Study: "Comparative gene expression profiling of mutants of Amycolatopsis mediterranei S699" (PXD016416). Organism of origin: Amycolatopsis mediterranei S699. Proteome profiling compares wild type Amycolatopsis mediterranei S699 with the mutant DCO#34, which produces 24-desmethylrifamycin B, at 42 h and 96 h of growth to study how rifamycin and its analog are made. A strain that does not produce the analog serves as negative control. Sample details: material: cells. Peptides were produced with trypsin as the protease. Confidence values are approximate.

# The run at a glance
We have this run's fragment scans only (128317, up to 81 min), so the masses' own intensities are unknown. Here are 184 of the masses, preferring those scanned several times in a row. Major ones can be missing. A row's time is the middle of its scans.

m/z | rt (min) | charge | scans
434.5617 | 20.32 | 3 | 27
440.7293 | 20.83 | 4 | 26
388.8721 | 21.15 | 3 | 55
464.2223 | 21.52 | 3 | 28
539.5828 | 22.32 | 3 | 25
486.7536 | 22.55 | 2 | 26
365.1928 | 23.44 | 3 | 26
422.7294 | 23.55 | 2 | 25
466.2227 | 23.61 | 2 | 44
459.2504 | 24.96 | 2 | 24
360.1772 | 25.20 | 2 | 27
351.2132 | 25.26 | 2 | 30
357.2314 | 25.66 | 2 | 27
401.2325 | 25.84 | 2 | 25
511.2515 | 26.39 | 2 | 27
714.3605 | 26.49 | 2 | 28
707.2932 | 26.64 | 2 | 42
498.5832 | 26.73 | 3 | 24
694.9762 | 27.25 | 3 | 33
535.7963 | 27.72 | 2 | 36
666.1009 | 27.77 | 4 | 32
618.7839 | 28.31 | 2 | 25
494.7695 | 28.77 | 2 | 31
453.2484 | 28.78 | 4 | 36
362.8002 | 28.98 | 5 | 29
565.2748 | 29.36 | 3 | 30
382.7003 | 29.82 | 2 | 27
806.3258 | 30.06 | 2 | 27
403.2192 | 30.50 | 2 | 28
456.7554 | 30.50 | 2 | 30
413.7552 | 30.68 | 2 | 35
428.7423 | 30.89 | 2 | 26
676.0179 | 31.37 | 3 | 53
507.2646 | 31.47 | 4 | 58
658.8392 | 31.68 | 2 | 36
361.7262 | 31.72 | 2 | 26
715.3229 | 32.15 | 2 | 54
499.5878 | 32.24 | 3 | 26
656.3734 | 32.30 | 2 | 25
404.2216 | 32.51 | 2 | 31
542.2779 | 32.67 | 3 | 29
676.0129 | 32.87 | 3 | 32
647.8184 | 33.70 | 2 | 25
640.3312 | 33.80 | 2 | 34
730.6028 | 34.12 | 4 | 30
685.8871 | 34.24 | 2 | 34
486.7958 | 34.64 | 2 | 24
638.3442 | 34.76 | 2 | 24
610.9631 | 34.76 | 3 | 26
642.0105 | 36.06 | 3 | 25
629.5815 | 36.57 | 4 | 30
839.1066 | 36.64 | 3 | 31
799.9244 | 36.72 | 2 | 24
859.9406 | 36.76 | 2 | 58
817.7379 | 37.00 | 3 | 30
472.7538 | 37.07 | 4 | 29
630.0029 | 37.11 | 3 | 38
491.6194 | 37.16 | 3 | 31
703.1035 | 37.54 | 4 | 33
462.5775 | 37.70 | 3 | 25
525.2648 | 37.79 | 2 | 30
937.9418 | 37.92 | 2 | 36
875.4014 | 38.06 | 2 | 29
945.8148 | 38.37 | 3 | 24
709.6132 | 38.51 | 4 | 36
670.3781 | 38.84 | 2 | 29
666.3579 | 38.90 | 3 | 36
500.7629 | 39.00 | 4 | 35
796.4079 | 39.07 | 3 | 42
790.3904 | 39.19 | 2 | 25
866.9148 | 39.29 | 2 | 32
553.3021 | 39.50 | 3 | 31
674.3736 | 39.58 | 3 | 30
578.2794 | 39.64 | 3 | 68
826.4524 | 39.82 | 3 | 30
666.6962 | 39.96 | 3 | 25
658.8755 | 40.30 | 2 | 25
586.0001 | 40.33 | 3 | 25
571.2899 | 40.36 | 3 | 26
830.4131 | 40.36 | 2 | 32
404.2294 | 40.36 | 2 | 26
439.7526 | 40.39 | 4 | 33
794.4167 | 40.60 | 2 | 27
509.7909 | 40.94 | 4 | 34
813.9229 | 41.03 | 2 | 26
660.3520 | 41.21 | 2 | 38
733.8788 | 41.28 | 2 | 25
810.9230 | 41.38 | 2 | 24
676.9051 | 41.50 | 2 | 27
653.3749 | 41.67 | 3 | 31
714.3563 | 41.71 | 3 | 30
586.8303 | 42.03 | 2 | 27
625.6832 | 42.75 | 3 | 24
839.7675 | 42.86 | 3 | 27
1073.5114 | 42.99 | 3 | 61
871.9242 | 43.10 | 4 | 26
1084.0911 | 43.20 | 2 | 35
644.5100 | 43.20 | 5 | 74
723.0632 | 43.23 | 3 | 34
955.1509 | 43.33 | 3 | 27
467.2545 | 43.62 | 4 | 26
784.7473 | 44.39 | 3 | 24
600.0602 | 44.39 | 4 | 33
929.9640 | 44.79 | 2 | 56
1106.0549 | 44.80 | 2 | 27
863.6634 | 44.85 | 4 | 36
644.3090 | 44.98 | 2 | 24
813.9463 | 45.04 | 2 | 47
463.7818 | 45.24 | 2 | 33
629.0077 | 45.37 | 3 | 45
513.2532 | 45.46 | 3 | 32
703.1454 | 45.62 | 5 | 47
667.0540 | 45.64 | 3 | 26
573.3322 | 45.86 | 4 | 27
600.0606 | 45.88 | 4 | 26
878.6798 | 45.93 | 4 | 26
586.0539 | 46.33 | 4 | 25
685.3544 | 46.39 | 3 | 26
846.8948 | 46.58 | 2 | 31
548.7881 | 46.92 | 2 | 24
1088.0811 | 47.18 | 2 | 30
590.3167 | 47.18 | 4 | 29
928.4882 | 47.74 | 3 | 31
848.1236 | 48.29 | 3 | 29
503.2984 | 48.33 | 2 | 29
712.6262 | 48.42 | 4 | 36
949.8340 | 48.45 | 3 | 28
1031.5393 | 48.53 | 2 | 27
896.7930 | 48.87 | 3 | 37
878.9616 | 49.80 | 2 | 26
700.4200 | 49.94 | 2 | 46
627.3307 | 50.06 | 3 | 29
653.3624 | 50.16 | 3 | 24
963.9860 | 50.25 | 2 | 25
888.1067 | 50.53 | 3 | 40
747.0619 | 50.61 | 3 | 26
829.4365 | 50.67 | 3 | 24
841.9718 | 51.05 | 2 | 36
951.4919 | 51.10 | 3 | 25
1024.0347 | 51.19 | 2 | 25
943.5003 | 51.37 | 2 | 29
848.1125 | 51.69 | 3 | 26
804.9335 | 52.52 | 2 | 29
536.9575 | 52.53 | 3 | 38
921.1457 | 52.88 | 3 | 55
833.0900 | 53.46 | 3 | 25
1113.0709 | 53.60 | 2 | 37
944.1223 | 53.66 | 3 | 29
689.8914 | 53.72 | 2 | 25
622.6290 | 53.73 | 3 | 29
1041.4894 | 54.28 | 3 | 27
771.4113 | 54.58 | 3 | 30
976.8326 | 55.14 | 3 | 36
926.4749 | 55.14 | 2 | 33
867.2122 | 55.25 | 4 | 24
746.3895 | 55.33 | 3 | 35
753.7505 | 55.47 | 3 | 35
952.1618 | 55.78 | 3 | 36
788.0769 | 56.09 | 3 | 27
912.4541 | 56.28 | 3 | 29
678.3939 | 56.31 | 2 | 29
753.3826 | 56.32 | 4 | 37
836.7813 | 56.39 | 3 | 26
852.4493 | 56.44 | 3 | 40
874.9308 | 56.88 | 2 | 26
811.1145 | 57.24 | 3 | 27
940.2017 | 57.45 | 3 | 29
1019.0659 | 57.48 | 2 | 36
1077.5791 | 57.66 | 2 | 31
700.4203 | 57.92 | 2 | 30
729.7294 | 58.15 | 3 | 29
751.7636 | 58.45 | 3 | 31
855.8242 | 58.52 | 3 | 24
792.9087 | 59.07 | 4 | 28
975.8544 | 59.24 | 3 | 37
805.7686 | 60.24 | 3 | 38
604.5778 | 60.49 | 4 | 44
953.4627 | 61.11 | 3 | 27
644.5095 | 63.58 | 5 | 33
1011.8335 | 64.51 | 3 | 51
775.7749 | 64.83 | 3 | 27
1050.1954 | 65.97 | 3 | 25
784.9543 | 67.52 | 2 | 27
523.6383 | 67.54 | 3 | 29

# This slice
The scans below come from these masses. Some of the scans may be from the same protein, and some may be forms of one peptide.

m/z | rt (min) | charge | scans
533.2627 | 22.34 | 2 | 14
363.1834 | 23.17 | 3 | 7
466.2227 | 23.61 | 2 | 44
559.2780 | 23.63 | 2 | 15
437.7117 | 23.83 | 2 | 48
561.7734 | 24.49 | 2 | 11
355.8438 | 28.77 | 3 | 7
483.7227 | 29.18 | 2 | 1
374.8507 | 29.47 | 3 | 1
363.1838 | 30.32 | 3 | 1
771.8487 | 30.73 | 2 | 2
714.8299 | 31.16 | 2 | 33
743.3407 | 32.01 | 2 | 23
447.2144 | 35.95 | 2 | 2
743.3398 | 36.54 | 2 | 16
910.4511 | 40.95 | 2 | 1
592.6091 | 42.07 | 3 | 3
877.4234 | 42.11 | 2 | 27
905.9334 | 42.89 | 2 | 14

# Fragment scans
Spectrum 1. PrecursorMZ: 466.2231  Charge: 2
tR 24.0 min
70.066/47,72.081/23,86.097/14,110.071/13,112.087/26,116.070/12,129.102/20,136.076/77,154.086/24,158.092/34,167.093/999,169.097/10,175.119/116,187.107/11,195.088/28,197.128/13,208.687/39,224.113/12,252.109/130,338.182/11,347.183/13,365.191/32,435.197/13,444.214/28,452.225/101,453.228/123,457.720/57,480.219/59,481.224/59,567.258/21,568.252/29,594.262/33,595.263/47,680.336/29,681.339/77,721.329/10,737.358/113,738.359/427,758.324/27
Ion assignments: 167.09: a_1 | 252.11: b_2 | 175.12: y_1 | 737.36: y_6 | 452.23: y_3 | 136.08: Y immonium | 480.22: b_4 | 158.09: y_1-NH3 | 594.26: b_5 | 365.19: b_3 | 680.34: y_5 | 112.09: R-NH3 immonium | 567.26: y_4 | 86.10: L/I immonium | 347.18: b_3-H2O | 435.20: y_3-NH3 | 110.07: H immonium | 224.11: a_2 | 338.18: y_2
Peptide: H[Carbamidomethyl]GLDNYR, probability 50%; alternatively [Carbamidomethyl]-HGLDNYR, probability 40%
Too few site-determining ions to place the modification firmly.
From: Lysozyme C (LYZ, P00698, Gallus gallus), a common contaminant

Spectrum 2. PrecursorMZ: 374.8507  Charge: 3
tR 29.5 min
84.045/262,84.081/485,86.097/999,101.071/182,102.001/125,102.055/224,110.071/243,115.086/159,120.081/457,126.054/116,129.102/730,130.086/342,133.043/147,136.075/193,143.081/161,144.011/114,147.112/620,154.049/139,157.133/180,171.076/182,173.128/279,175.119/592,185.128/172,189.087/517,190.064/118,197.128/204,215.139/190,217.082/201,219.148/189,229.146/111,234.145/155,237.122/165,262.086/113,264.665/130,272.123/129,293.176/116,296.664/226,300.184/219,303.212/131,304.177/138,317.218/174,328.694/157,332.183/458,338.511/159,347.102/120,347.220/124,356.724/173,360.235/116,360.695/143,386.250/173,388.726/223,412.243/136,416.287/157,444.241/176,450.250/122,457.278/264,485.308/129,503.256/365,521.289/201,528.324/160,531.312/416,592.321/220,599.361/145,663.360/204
Ion assignments: 86.10: L/I immonium | 175.12: y_1 | 84.08: K-NH3 immonium | 332.18: y_6++ | 296.66: y_5++ | 388.73: y_7++ | 592.32: y_5 | 300.18: y_6-CH4SO++ | 663.36: y_6 | 521.29: y_4 | 356.72: y_7-CH4SO++ | 386.25: y_3-CH4SO | 528.32: y_5-CH4SO | 133.04: a_1 | 599.36: y_6-CH4SO | 303.21: y_2 | 264.67: y_5-CH4SO++ | 450.25: y_3 | 347.10: b_2
Peptide: C[Carbamidomethyl]E[Carbamidomethyl]LAAAM[Oxidation]KR, probability 50%; alternatively [Carbamidomethyl]-C[Carbamidomethyl]ELAAAM[Oxidation]KR, probability 25%
Too few site-determining ions to place the modification firmly.
From: Lysozyme C (LYZ, P00698, Gallus gallus), a common contaminant, if the peptide is right

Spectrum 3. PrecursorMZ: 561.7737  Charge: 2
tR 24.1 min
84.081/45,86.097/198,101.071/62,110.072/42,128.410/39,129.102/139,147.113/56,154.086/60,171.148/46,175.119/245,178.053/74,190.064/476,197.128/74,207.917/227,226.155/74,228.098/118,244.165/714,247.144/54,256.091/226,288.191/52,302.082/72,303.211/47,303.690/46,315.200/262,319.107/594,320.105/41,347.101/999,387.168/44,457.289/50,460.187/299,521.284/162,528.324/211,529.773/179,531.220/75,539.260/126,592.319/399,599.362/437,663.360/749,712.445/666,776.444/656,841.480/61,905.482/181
Ion assignments: 347.10: b_2 | 663.36: y_6 | 712.45: y_7-CH4SO | 776.44: y_7 | 319.11: a_2 | 190.06: a_1 | 599.36: y_6-CH4SO | 592.32: y_5 | 460.19: b_3 | 175.12: y_1 | 528.32: y_5-CH4SO | 86.10: L/I immonium | 905.48: y_8 | 529.77: p-CH4SO++ | 521.28: y_4 | 531.22: b_4 | 457.29: y_4-CH4SO | 303.21: y_2 | 84.08: K-NH3 immonium
Peptide: [Carbamidomethyl]-C[Carbamidomethyl]ELAAAM[Oxidation]KR, probability 85%
From: Lysozyme C (LYZ, P00698, Gallus gallus), a common contaminant

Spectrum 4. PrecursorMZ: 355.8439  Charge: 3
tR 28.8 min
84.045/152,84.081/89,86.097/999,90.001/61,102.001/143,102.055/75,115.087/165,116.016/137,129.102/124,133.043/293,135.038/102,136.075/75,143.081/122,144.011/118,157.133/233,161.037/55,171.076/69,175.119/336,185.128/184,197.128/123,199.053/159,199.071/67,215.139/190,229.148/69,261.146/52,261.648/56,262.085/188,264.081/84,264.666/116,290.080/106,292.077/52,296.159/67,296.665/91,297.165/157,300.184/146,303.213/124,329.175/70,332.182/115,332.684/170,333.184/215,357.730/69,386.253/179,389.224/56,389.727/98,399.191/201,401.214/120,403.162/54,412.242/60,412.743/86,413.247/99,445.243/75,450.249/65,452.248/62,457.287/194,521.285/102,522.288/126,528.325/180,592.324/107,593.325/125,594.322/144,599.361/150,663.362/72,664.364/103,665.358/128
Against scan 3, the neutral mass is about 57.02 Da lighter. Recurring here: that scan's y_1, y_2, y_4, y_5 and y_6. Moved by the same mass: scan 3's b_2 to 290.08, b_3 to 403.16.
Ion assignments: 86.10: L/I immonium | 175.12: y_1 | 133.04: a_1 | 457.29: y_4-CH4SO | 262.09: a_2 | 528.33: y_5-CH4SO | 84.05: E-H2O immonium | 599.36: y_6-CH4SO | 300.18: y_6-CH4SO++ | 303.21: y_2 | 264.67: y_5-CH4SO++ | 332.18: y_6++ | 592.32: y_5 | 290.08: b_2 | 521.29: y_4 | 296.67: y_5++ | 84.08: K-NH3 immonium | 102.06: E immonium | 663.36: y_6 | 229.15: y_4-CH4SO++ | 450.25: y_3 | 403.16: b_3 | 261.15: y_4++
Peptide: C[Carbamidomethyl]ELAAAM[Oxidation]KR, probability 99%
From: Lysozyme C (LYZ, P00698, Gallus gallus), a common contaminant

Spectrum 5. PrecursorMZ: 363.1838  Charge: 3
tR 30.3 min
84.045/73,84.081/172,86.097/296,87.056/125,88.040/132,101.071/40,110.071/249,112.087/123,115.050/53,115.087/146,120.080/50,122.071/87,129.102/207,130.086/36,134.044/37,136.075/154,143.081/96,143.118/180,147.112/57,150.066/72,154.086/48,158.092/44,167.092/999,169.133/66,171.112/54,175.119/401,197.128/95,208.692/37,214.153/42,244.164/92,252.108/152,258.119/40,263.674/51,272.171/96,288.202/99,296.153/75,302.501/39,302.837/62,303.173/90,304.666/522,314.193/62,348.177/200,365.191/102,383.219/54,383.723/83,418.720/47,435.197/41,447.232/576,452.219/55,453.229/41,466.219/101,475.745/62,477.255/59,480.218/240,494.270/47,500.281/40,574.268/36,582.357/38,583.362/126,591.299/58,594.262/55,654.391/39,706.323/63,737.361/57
Ion assignments: no assignments
Peptide: no confident match

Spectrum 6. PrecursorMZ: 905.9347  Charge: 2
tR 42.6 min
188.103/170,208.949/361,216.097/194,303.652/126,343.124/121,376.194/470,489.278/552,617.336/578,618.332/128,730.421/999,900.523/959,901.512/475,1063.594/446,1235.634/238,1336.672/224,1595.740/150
Ion assignments: 730.42: y_6 | 900.52: y_8 | 617.34: y_5 | 489.28: y_4 | 376.19: y_3 | 1063.59: y_9 | 1235.63: y_10 | 1336.67: y_11 | 216.10: b_2 | 188.10: a_2 | 1595.74: y_14 | 618.33: y_10++
Peptide: NTDGSTD[Carbamidomethyl]YGILQINSR, probability 90%
From: Lysozyme C (LYZ, P00698, Gallus gallus), a common contaminant

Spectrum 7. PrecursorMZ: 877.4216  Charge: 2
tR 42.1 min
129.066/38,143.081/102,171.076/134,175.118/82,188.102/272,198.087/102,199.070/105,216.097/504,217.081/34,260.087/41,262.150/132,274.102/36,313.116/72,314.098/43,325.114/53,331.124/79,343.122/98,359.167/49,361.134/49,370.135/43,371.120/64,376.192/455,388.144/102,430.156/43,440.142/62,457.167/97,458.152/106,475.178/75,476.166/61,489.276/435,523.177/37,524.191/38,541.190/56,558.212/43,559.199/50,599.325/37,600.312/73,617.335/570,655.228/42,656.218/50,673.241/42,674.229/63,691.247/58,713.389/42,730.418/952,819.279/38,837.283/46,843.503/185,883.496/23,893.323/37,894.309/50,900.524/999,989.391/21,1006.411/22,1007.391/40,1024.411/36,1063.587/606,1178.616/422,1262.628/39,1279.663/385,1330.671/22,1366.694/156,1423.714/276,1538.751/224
Relative to scan 6, the neutral mass is about 57.03 Da lighter. The peaks in common include scan 6's b_2, y_3, y_4, y_5, y_6, y_8 and y_9. Shifted by that mass: that scan's y_10 to 1178.62, y_11 to 1279.66.
Ion assignments: 900.52: y_8 | 730.42: y_6 | 1063.59: y_9 | 617.34: y_5 | 216.10: b_2 | 376.19: y_3 | 489.28: y_4 | 1178.62: y_10 | 1279.66: y_11 | 1423.71: y_13 | 188.10: a_2 | 1538.75: y_14 | 843.50: y_7 | 1366.69: y_12 | 262.15: y_2 | 458.15: b_5-NH3 | 199.07: b_2-NH3 | 388.14: b_4 | 198.09: b_2-H2O | 457.17: b_5-H2O | 175.12: y_1 | 331.12: b_3 | 475.18: b_5 | 600.31: y_5-NH3 | 313.12: b_3-H2O | 371.12: b_4-NH3 | 674.23: b_7-NH3 | 691.25: b_7 | 559.20: b_6-NH3 | 894.31: b_9-NH3 | 361.13: internal-TDGS | 359.17: y_3-NH3 | 837.28: b_8-NH3 | 558.21: b_6-H2O | 314.10: b_3-NH3 | 370.14: b_4-H2O | 713.39: y_6-NH3 | 673.24: b_7-H2O | 260.09: internal-DGS | 1007.39: b_10-NH3 | 1262.63: y_11-NH3 | 893.32: b_9-H2O | 599.33: y_5-H2O | 274.10: internal-TDG | 1024.41: b_10 | 217.08: internal-TD | 883.50: y_8-NH3 | 1006.41: b_10-H2O
Peptide: NTDGSTDYGILQINSR, probability 99%
From: Lysozyme C (LYZ, P00698, Gallus gallus), a common contaminant

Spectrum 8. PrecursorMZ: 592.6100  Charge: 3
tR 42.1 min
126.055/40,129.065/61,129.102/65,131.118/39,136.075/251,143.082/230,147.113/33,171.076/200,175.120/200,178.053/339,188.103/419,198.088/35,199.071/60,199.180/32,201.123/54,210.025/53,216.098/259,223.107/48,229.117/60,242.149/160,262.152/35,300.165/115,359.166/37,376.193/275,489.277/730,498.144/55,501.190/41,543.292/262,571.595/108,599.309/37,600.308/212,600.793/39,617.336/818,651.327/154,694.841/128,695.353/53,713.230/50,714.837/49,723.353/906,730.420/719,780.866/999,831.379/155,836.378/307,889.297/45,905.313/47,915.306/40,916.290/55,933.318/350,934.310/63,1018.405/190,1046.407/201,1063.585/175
Against scan 7, the neutral mass is about 21.98 Da heavier. The peaks in common include that scan's b_2, y_1, y_2, y_3, y_4, y_5, y_6 and y_9. Moved by the same mass: that scan's b_7 to 713.23, b_10 to 1046.41.
Ion assignments: 780.87: y_14++ | 723.35: y_13++ | 617.34: y_5 | 489.28: y_4 | 730.42: y_6 | 188.10: a_2 | 933.32: b_9 | 376.19: y_3 | 216.10: b_2 | 136.08: Y immonium | 600.31: y_5-NH3 | 1046.41: b_10 | 175.12: y_1 | 1018.41: a_10 | 1063.59: y_9 | 242.15: internal-LQ | 651.33: y_11++ | 694.84: y_12++ | 300.17: y_5-H2O++ | 199.07: b_2-NH3 | 916.29: b_9-NH3 | 713.23: b_7 | 714.84: y_13-NH3++ | 915.31: b_9-H2O | 359.17: y_3-NH3 | 262.15: y_2 | 198.09: b_2-H2O
Peptide: NTDGSTDYGILQINSR plus a sodium ion in place of a proton (+21.982 Da), site not determined, probability 90%
From: Lysozyme C (LYZ, P00698, Gallus gallus), a common contaminant

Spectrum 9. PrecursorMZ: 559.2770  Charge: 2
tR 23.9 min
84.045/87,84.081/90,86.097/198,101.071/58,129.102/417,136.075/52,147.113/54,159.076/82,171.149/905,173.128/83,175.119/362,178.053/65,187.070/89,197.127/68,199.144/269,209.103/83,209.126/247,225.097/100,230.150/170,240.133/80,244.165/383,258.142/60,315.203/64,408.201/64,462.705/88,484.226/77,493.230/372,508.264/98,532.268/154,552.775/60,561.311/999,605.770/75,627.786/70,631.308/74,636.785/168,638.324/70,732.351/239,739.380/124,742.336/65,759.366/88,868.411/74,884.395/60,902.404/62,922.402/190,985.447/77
Ion assignments: no assignments
Peptide: no peptide assigned

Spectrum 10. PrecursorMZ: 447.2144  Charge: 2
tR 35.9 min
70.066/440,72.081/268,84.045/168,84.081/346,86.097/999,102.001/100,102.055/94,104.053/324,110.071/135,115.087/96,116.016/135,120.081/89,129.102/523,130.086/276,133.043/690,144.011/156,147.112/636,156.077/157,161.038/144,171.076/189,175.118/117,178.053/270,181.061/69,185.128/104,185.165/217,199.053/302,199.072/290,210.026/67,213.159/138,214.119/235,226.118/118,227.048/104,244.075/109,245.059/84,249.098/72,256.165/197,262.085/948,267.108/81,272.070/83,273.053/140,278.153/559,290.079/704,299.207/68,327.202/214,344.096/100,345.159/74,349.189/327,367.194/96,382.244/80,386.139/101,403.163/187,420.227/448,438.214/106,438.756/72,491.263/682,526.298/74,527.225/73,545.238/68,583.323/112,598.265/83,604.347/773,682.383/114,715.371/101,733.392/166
Against scan 4, this peptide measures about 172.10 Da lighter. The peaks in common include scan 4's b_2 and b_3. Shifted by that mass: that scan's y_3 to 278.15 (y_2 here), y_4 to 349.19 (y_3 here), y_5 to 420.23 (y_4 here), y_6 to 491.26 (y_5 here).
Ion assignments: 86.10: L/I immonium | 262.09: a_2 | 604.35: y_6 | 290.08: b_2 | 133.04: a_1 | 491.26: y_5 | 147.11: y_1 | 278.15: y_2 | 129.10: y_1-H2O | 420.23: y_4 | 84.08: K-NH3 immonium | 349.19: y_3 | 104.05: M immonium | 130.09: y_1-NH3 | 214.12: internal-AAA | 327.20: internal-LAAA | 256.17: internal-LAA | 403.16: b_3 | 84.05: E-H2O immonium | 733.39: y_7 | 185.13: internal-LA | 367.19: y_7++ | 102.06: E immonium | 598.27: b_6-H2O | 272.07: b_2-H2O | 345.16: internal-AAAM | 527.23: b_5-H2O | 545.24: b_5
Peptide: C[Carbamidomethyl]ELAAAMK, probability 99%
From: Lysozyme C (LYZ, P00698, Gallus gallus), a common contaminant

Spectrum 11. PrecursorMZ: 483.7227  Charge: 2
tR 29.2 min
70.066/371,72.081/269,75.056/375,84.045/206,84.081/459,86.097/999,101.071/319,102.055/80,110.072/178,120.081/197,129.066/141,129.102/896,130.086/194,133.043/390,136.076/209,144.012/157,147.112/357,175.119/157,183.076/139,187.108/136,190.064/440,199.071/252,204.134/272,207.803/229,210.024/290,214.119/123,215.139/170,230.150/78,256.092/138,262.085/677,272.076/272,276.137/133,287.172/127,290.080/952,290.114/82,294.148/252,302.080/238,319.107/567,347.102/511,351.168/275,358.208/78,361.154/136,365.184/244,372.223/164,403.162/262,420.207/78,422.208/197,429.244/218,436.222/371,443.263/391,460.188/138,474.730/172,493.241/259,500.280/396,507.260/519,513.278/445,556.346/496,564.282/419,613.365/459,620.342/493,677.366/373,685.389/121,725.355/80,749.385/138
Compared with scan 3, the neutral mass is about 156.10 Da lighter. Recurring here: that scan's b_2 and b_3. Moved by the same mass: scan 3's y_2 to 147.11 (y_1 here), y_4 to 365.18 (y_3 here), y_5 to 436.22 (y_4 here), y_6 to 507.26 (y_5 here), y_7 to 620.34 (y_6 here).
Ion assignments: 86.10: L/I immonium | 129.10: y_1-H2O | 319.11: a_2 | 507.26: y_5 | 347.10: b_2 | 556.35: y_6-CH4SO | 620.34: y_6 | 84.08: K-NH3 immonium | 190.06: a_1 | 443.26: y_5-CH4SO | 133.04: C(cam) immonium | 436.22: y_4 | 147.11: y_1 | 294.15: y_2 | 365.18: y_3 | 84.05: E-H2O immonium | 130.09: y_1-NH3 | 372.22: y_4-CH4SO | 749.39: y_7 | 460.19: b_3 | 361.15: internal-AAAM[Oxidation] | 276.14: y_2-H2O | 214.12: internal-AAA | 685.39: y_7-CH4SO | 290.11: internal-AAM[Oxidation] | 102.06: E immonium | 230.15: y_2-CH4SO
Peptide: [Carbamidomethyl]-C[Carbamidomethyl]ELAAAM[Oxidation]K, probability 85%
From: Lysozyme C (LYZ, P00698, Gallus gallus), a common contaminant

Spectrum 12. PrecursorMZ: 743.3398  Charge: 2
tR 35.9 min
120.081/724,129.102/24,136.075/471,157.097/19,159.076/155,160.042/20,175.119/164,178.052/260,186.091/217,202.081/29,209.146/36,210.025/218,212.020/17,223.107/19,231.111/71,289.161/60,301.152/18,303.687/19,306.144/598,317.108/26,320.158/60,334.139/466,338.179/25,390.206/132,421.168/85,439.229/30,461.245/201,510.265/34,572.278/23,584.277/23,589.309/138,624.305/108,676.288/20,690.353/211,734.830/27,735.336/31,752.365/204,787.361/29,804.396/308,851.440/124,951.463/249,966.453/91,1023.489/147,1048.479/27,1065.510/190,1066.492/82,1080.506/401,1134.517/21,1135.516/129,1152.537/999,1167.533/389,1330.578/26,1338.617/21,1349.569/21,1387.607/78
Ion assignments: 1152.54: y_10 | 120.08: F immonium | 306.14: a_2 | 334.14: b_2 | 804.40: y_7 | 951.46: y_8 | 690.35: y_6 | 461.25: y_4 | 1065.51: y_9 | 175.12: y_1 | 589.31: y_5 | 390.21: y_3 | 1135.52: y_10-NH3 | 421.17: b_3 | 289.16: y_2 | 735.34: p-NH3++ isotope | 787.36: y_7-NH3 | 202.08: internal-SN | 1048.48: y_9-NH3 | 734.83: p-NH3++ | 572.28: y_5-NH3 | 1338.62: y_11 | 1134.52: y_10-H2O | 301.15: internal-TQA
Peptide: FE[Carbamidomethyl]SNFNTQATNR, probability 70%; alternatively [Carbamidomethyl]-FESNFNTQATNR, probability 20%
Too few site-determining ions to place the modification firmly.
From: Lysozyme C (LYZ, P00698, Gallus gallus), a common contaminant

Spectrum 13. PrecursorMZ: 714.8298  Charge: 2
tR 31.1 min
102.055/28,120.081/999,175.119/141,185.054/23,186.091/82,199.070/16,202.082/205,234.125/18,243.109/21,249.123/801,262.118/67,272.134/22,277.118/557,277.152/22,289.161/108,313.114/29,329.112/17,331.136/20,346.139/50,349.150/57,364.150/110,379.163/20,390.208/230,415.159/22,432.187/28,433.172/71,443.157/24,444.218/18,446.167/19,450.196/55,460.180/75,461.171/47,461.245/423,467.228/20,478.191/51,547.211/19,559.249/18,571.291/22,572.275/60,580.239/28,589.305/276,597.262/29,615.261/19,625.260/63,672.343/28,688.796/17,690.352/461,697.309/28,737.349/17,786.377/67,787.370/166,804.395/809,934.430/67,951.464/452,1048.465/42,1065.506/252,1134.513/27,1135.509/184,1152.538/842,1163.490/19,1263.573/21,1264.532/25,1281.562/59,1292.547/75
Ion assignments: 120.08: F immonium | 1152.54: y_10 | 804.40: y_7 | 249.12: a_2 | 277.12: b_2 | 690.35: y_6 | 951.46: y_8 | 461.25: y_4 | 589.31: y_5 | 1065.51: y_9 | 390.21: y_3 | 202.08: internal-SN | 1135.51: y_10-NH3 | 787.37: y_7-NH3 | 175.12: y_1 | 364.15: b_3 | 289.16: y_2 | 460.18: b_4-H2O | 262.12: internal-NF | 786.38: y_7-H2O | 934.43: y_8-NH3 | 625.26: b_5 | 572.28: y_5-NH3 | 349.15: internal-SNF | 450.20: a_4 | 478.19: b_4 | 346.14: b_3-H2O | 461.17: b_4-NH3 | 597.26: a_5 | 672.34: y_6-H2O | 102.06: E immonium | 272.13: y_2-NH3 | 571.29: y_5-H2O | 1263.57: y_11-H2O | 467.23: y_8-H2O++ | 444.22: y_4-NH3 | 234.13: internal-NF-CO
Peptide: FESNFNTQATNR, probability 99%
From: Lysozyme C (LYZ, P00698, Gallus gallus), a common contaminant

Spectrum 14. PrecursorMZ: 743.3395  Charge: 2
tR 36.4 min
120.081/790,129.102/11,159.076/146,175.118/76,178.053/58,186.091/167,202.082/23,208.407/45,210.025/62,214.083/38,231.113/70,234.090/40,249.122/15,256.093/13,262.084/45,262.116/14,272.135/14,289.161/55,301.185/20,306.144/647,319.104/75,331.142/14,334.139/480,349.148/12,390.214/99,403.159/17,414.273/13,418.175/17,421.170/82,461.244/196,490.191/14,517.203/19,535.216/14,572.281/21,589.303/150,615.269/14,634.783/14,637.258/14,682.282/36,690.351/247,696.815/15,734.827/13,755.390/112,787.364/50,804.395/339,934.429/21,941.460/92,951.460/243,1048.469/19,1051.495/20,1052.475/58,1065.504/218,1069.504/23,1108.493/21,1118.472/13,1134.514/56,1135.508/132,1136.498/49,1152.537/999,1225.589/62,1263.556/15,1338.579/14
Ion assignments: 1152.54: y_10 | 120.08: F immonium | 306.14: a_2 | 334.14: b_2 | 804.40: y_7 | 690.35: y_6 | 951.46: y_8 | 1065.50: y_9 | 461.24: y_4 | 589.30: y_5 | 1135.51: y_10-NH3 | 421.17: b_3 | 175.12: y_1 | 289.16: y_2 | 787.36: y_7-NH3 | 682.28: b_5 | 202.08: internal-SN | 934.43: y_8-NH3 | 572.28: y_5-NH3 | 517.20: b_4-H2O | 1048.47: y_9-NH3 | 403.16: b_3-H2O | 272.14: y_2-NH3 | 262.12: internal-NF | 535.22: b_4 | 331.14: internal-SNF-H2O | 734.83: p-NH3++ | 349.15: internal-SNF
Peptide: [Carbamidomethyl]-FESNFNTQATNR, probability 40%; alternatively FE[Carbamidomethyl]SNFNTQATNR, probability 30%
Too few site-determining ions to place the modification firmly.
From: Lysozyme C (LYZ, P00698, Gallus gallus), a common contaminant, if the peptide is right

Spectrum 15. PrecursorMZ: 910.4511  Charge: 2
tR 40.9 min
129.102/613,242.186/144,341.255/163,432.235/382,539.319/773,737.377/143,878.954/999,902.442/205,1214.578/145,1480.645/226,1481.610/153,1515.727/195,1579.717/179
Ion assignments: 432.24: y_3 | 341.26: b_3 | 242.19: b_2
Peptide: KIVSDGNGM[Oxidation]NAWVAWR, probability 60%
From: Lysozyme C (LYZ, P00698, Gallus gallus), a common contaminant, if the peptide is right

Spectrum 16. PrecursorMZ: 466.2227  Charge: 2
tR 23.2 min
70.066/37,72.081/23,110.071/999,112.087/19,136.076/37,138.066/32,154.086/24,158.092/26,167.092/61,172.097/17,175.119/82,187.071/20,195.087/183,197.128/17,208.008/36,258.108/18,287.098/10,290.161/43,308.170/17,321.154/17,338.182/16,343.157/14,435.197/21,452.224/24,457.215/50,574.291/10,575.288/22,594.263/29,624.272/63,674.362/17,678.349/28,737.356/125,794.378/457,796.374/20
Ion assignments: 110.07: H immonium | 794.38: y_6 | 195.09: b_2 | 737.36: y_5 | 175.12: y_1 | 624.27: y_4 | 167.09: a_2 | 457.22: p-H2O++ | 290.16: b_3-H2O | 136.08: Y immonium | 594.26: b_5 | 158.09: y_1-NH3 | 452.22: y_3 | 435.20: y_3-NH3 | 112.09: R-NH3 immonium | 308.17: b_3 | 321.15: y_2-NH3 | 338.18: y_2 | 287.10: internal-D[Carbamidomethyl]N
Peptide: HGLD[Carbamidomethyl]NYR, probability 90%
From: Lysozyme C (LYZ, P00698, Gallus gallus), a common contaminant

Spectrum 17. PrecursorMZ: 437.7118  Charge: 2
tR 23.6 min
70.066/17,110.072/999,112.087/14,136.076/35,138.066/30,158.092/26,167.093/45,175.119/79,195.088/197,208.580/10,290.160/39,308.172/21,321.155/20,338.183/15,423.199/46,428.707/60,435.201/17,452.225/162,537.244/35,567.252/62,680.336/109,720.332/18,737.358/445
Compared with scan 16, this peptide measures about 57.02 Da lighter. Recurring here: that scan's b_2, b_3, y_1, y_2 and y_3. Shifted by that mass: that scan's b_5 to 537.24, y_4 to 567.25, y_5 to 680.34, y_6 to 737.36.
Ion assignments: 110.07: H immonium | 737.36: y_6 | 195.09: b_2 | 452.23: y_3 | 680.34: y_5 | 175.12: y_1 | 567.25: y_4 | 428.71: p-H2O++ | 423.20: b_4 | 167.09: a_2 | 290.16: b_3-H2O | 136.08: Y immonium | 537.24: b_5 | 158.09: y_1-NH3 | 308.17: b_3 | 321.16: y_2-NH3 | 720.33: y_6-NH3 | 435.20: y_3-NH3 | 338.18: y_2 | 112.09: R-NH3 immonium
Peptide: HGLDNYR, probability 99%
From: Lysozyme C (LYZ, P00698, Gallus gallus), a common contaminant

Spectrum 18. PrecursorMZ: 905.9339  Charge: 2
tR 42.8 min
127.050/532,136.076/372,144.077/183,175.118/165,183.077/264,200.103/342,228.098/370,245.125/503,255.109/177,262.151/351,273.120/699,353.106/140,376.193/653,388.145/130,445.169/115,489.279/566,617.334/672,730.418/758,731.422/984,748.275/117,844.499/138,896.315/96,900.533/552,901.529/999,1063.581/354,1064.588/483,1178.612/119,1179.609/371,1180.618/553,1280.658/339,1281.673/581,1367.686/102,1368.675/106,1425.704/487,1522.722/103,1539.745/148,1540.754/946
The same precursor as scan 6 and at about the same time. A modification may sit on another residue here, which would move the fragments between the two sites. Shared peaks include scan 6's y_3, y_4, y_5, y_6, y_8 and y_9.
Ion assignments: 730.42: y_6 | 273.12: b_2 | 617.33: y_5 | 376.19: y_3 | 489.28: y_4 | 900.53: y_8 | 245.13: a_2 | 136.08: Y immonium | 1063.58: y_9 | 262.15: y_2 | 144.08: a_1 | 255.11: b_2-H2O | 175.12: y_1 | 388.15: b_3 | 1178.61: y_10 | 748.28: b_7 | 445.17: b_4
Peptide: [Carbamidomethyl]-NTDGSTDYGILQINSR, probability 70%
From: Lysozyme C (LYZ, P00698, Gallus gallus), a common contaminant, if the peptide is right

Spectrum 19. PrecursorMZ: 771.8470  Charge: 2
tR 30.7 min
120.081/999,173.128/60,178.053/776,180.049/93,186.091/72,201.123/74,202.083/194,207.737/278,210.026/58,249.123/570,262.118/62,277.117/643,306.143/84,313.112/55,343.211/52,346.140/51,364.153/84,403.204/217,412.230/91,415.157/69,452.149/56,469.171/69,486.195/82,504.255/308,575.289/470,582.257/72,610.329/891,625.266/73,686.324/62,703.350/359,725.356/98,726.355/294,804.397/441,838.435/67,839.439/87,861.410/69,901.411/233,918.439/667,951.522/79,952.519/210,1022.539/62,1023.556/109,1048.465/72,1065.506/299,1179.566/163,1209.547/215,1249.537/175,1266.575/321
Compared with scan 13, this peptide measures about 114.03 Da heavier. Recurring here: that scan's b_2, b_3 and b_5. Moved by the same mass: that scan's y_2 to 403.20 (y_3 here), y_3 to 504.26 (y_4 here), y_4 to 575.29 (y_5 here), y_5 to 703.35 (y_6 here), y_6 to 804.40 (y_7 here).
Ion assignments: 120.08: F immonium | 918.44: y_8 | 277.12: b_2 | 249.12: a_2 | 575.29: y_5 | 804.40: y_7 | 703.35: y_6 | 1266.58: y_11 | 504.26: y_4 | 1065.51: y_9 | 901.41: y_8-NH3 | 403.20: y_3 | 202.08: internal-SN | 1249.54: y_11-NH3 | 1179.57: y_10 | 364.15: b_3 | 625.27: b_5 | 1048.47: y_9-NH3 | 686.32: y_6-NH3 | 262.12: internal-NF | 346.14: b_3-H2O
Peptide: FESNFNTQATNRN, probability 99%
From: Lysozyme C (LYZ, P00698, Gallus gallus), a common contaminant

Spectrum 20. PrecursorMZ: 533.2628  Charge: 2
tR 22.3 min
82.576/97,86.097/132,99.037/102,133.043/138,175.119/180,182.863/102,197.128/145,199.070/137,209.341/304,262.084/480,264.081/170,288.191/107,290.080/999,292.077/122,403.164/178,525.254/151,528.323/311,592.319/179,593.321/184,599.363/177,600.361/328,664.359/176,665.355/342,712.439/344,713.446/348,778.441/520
Same neutral mass as scan 4, at another charge, but 6 min earlier. Recurring here: scan 4's b_2, b_3, y_1 and y_5.
Ion assignments: 290.08: b_2 | 262.08: a_2 | 528.32: y_5-CH4SO | 175.12: y_1 | 592.32: y_5 | 403.16: b_3 | 599.36: y_6-CH4SO | 133.04: a_1 | 86.10: L/I immonium
Peptide: C[Carbamidomethyl]ELAAAM[Oxidation]KR, probability 99%
From: Lysozyme C (LYZ, P00698, Gallus gallus), a common contaminant

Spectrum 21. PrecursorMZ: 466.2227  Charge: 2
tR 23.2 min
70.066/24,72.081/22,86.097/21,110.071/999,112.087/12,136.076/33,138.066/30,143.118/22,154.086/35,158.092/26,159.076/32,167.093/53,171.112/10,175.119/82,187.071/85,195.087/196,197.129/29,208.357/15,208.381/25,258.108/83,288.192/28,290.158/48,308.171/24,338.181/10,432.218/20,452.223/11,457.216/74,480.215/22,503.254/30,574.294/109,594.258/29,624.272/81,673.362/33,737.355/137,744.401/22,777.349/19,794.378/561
The same precursor as scan 16 and at about the same time. Shared peaks include that scan's b_3, b_5, y_1, y_2, y_3, y_4, y_5 and y_6.
Ion assignments: 110.07: H immonium | 794.38: y_6 | 195.09: b_2 | 737.36: y_5 | 175.12: y_1 | 624.27: y_4 | 457.22: p-H2O++ | 167.09: a_2 | 290.16: b_3-H2O | 136.08: Y immonium | 594.26: b_5 | 158.09: y_1-NH3 | 308.17: b_3 | 143.12: internal-GL-CO | 480.22: b_4 | 86.10: L/I immonium | 777.35: y_6-NH3 | 112.09: R-NH3 immonium | 452.22: y_3 | 171.11: internal-GL | 338.18: y_2
Peptide: HGLD[Carbamidomethyl]NYR, probability 90%
From: Lysozyme C (LYZ, P00698, Gallus gallus), a common contaminant

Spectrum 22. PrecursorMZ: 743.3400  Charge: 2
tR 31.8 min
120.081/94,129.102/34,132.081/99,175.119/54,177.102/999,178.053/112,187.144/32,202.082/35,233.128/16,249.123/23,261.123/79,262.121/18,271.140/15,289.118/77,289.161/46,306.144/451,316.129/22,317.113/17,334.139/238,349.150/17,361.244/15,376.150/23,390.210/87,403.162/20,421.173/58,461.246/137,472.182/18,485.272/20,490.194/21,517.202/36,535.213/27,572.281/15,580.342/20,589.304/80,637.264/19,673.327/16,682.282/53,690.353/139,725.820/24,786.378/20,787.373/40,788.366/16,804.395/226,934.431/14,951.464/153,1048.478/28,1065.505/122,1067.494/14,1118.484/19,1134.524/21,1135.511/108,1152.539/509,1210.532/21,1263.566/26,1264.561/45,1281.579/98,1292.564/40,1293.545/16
Relative to scan 13, this peptide measures about 57.02 Da heavier. Recurring here: scan 13's y_3, y_4, y_5, y_6, y_7, y_8, y_9 and y_10. Shifted by that mass: that scan's b_2 to 334.14, b_3 to 421.17, b_4 to 535.21, b_5 to 682.28.
Ion assignments: 177.10: a_1 | 1152.54: y_10 | 306.14: a_2 | 334.14: b_2 | 804.40: y_7 | 951.46: y_8 | 690.35: y_6 | 461.25: y_4 | 1065.51: y_9 | 1135.51: y_10-NH3 | 1281.58: y_11 | 120.08: F immonium | 390.21: y_3 | 589.30: y_5 | 421.17: b_3 | 175.12: y_1 | 682.28: b_5 | 289.16: y_2 | 1264.56: y_11-NH3 | 787.37: y_7-NH3 | 517.20: b_4-H2O | 202.08: internal-SN | 1048.48: y_9-NH3 | 535.21: b_4 | 1263.57: y_11-H2O | 316.13: b_2-H2O | 1134.52: y_10-H2O | 403.16: b_3-H2O | 786.38: y_7-H2O | 262.12: internal-NF | 349.15: internal-SNF | 1293.55: b_11-H2O | 673.33: y_6-NH3 | 572.28: y_5-NH3 | 934.43: y_8-NH3
Peptide: [Carbamidomethyl]-FESNFNTQATNR, probability 75%
From: Lysozyme C (LYZ, P00698, Gallus gallus), a common contaminant, if the peptide is right

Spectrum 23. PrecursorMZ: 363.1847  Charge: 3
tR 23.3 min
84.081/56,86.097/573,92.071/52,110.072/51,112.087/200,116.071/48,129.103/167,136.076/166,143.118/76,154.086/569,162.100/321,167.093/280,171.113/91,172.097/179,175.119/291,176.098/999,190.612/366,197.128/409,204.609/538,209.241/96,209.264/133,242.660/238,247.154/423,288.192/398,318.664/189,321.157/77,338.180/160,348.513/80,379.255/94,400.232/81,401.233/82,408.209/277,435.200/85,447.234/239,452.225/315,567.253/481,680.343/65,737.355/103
Relative to scan 16, the neutral mass is about 156.10 Da heavier. The peaks in common include that scan's y_1, y_2 and y_3.
Ion assignments: 176.10: b_2++ | 86.10: L/I immonium | 204.61: b_3++ | 567.25: y_4 | 452.23: y_3 | 175.12: y_1 | 167.09: b_2-H2O++ | 408.21: b_3 | 112.09: R-NH3 immonium | 318.66: b_5++ | 136.08: Y immonium | 338.18: y_2 | 737.36: y_6 | 171.11: internal-GL | 435.20: y_3-NH3 | 321.16: y_2-NH3 | 143.12: internal-GL-CO | 680.34: y_5 | 110.07: H immonium
Peptide: [Carbamidomethyl]-RHGLDNYR, probability 65%; alternatively RH[Carbamidomethyl]GLDNYR, probability 5%
Too few site-determining ions to place the modification firmly.
From: Lysozyme C (LYZ, P00698, Gallus gallus), a common contaminant, if the peptide is right

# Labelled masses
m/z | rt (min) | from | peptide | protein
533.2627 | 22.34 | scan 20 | C[Carbamidomethyl]ELAAAM[Oxidation]KR | LYZ of Gallus gallus, a contaminant
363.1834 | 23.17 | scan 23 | [Carbamidomethyl]-RHGLDNYR (uncertain) | LYZ of Gallus gallus, a contaminant, if the peptide is right
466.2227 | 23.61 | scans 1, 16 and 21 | HGLD[Carbamidomethyl]NYR | LYZ of Gallus gallus, a contaminant
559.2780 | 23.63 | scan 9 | not assigned | -
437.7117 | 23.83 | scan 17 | HGLDNYR | LYZ of Gallus gallus, a contaminant
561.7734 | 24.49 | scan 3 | [Carbamidomethyl]-C[Carbamidomethyl]ELAAAM[Oxidation]KR | LYZ of Gallus gallus, a contaminant
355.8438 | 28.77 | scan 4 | C[Carbamidomethyl]ELAAAM[Oxidation]KR | LYZ of Gallus gallus, a contaminant
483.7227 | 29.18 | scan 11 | [Carbamidomethyl]-C[Carbamidomethyl]ELAAAM[Oxidation]K | LYZ of Gallus gallus, a contaminant
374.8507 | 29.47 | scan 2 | C[Carbamidomethyl]E[Carbamidomethyl]LAAAM[Oxidation]KR (only a guess) | LYZ of Gallus gallus, a contaminant, if the peptide is right
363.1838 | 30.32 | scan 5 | not assigned | -
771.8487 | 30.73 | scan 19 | FESNFNTQATNRN | LYZ of Gallus gallus, a contaminant
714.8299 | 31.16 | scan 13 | FESNFNTQATNR | LYZ of Gallus gallus, a contaminant
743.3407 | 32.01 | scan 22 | [Carbamidomethyl]-FESNFNTQATNR (uncertain) | LYZ of Gallus gallus, a contaminant, if the peptide is right
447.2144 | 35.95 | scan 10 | C[Carbamidomethyl]ELAAAMK | LYZ of Gallus gallus, a contaminant
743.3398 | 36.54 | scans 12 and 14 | FE[Carbamidomethyl]SNFNTQATNR (site uncertain) | LYZ of Gallus gallus, a contaminant
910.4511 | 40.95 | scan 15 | KIVSDGNGM[Oxidation]NAWVAWR (uncertain) | LYZ of Gallus gallus, a contaminant, if the peptide is right
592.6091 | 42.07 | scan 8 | NTDGSTDYGILQINSR with a sodium ion in place of a proton (+21.982 Da) (unlocalised) | LYZ of Gallus gallus, a contaminant
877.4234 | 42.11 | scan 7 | NTDGSTDYGILQINSR | LYZ of Gallus gallus, a contaminant
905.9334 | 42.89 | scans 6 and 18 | NTDGSTD[Carbamidomethyl]YGILQINSR | LYZ of Gallus gallus, a contaminant

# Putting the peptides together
- Scans 1, 3, 4, 6, 7, 8, 10, 11, 12, 13, 16, 17, 19, 20 and 21: 6 peptides of Lysozyme C (LYZ, P00698, Gallus gallus), a common contaminant. These scans cover residues 24-39 and 52-79 of its 147 residues. Scans 2, 14, 15, 18, 22 and 23 may belong here too.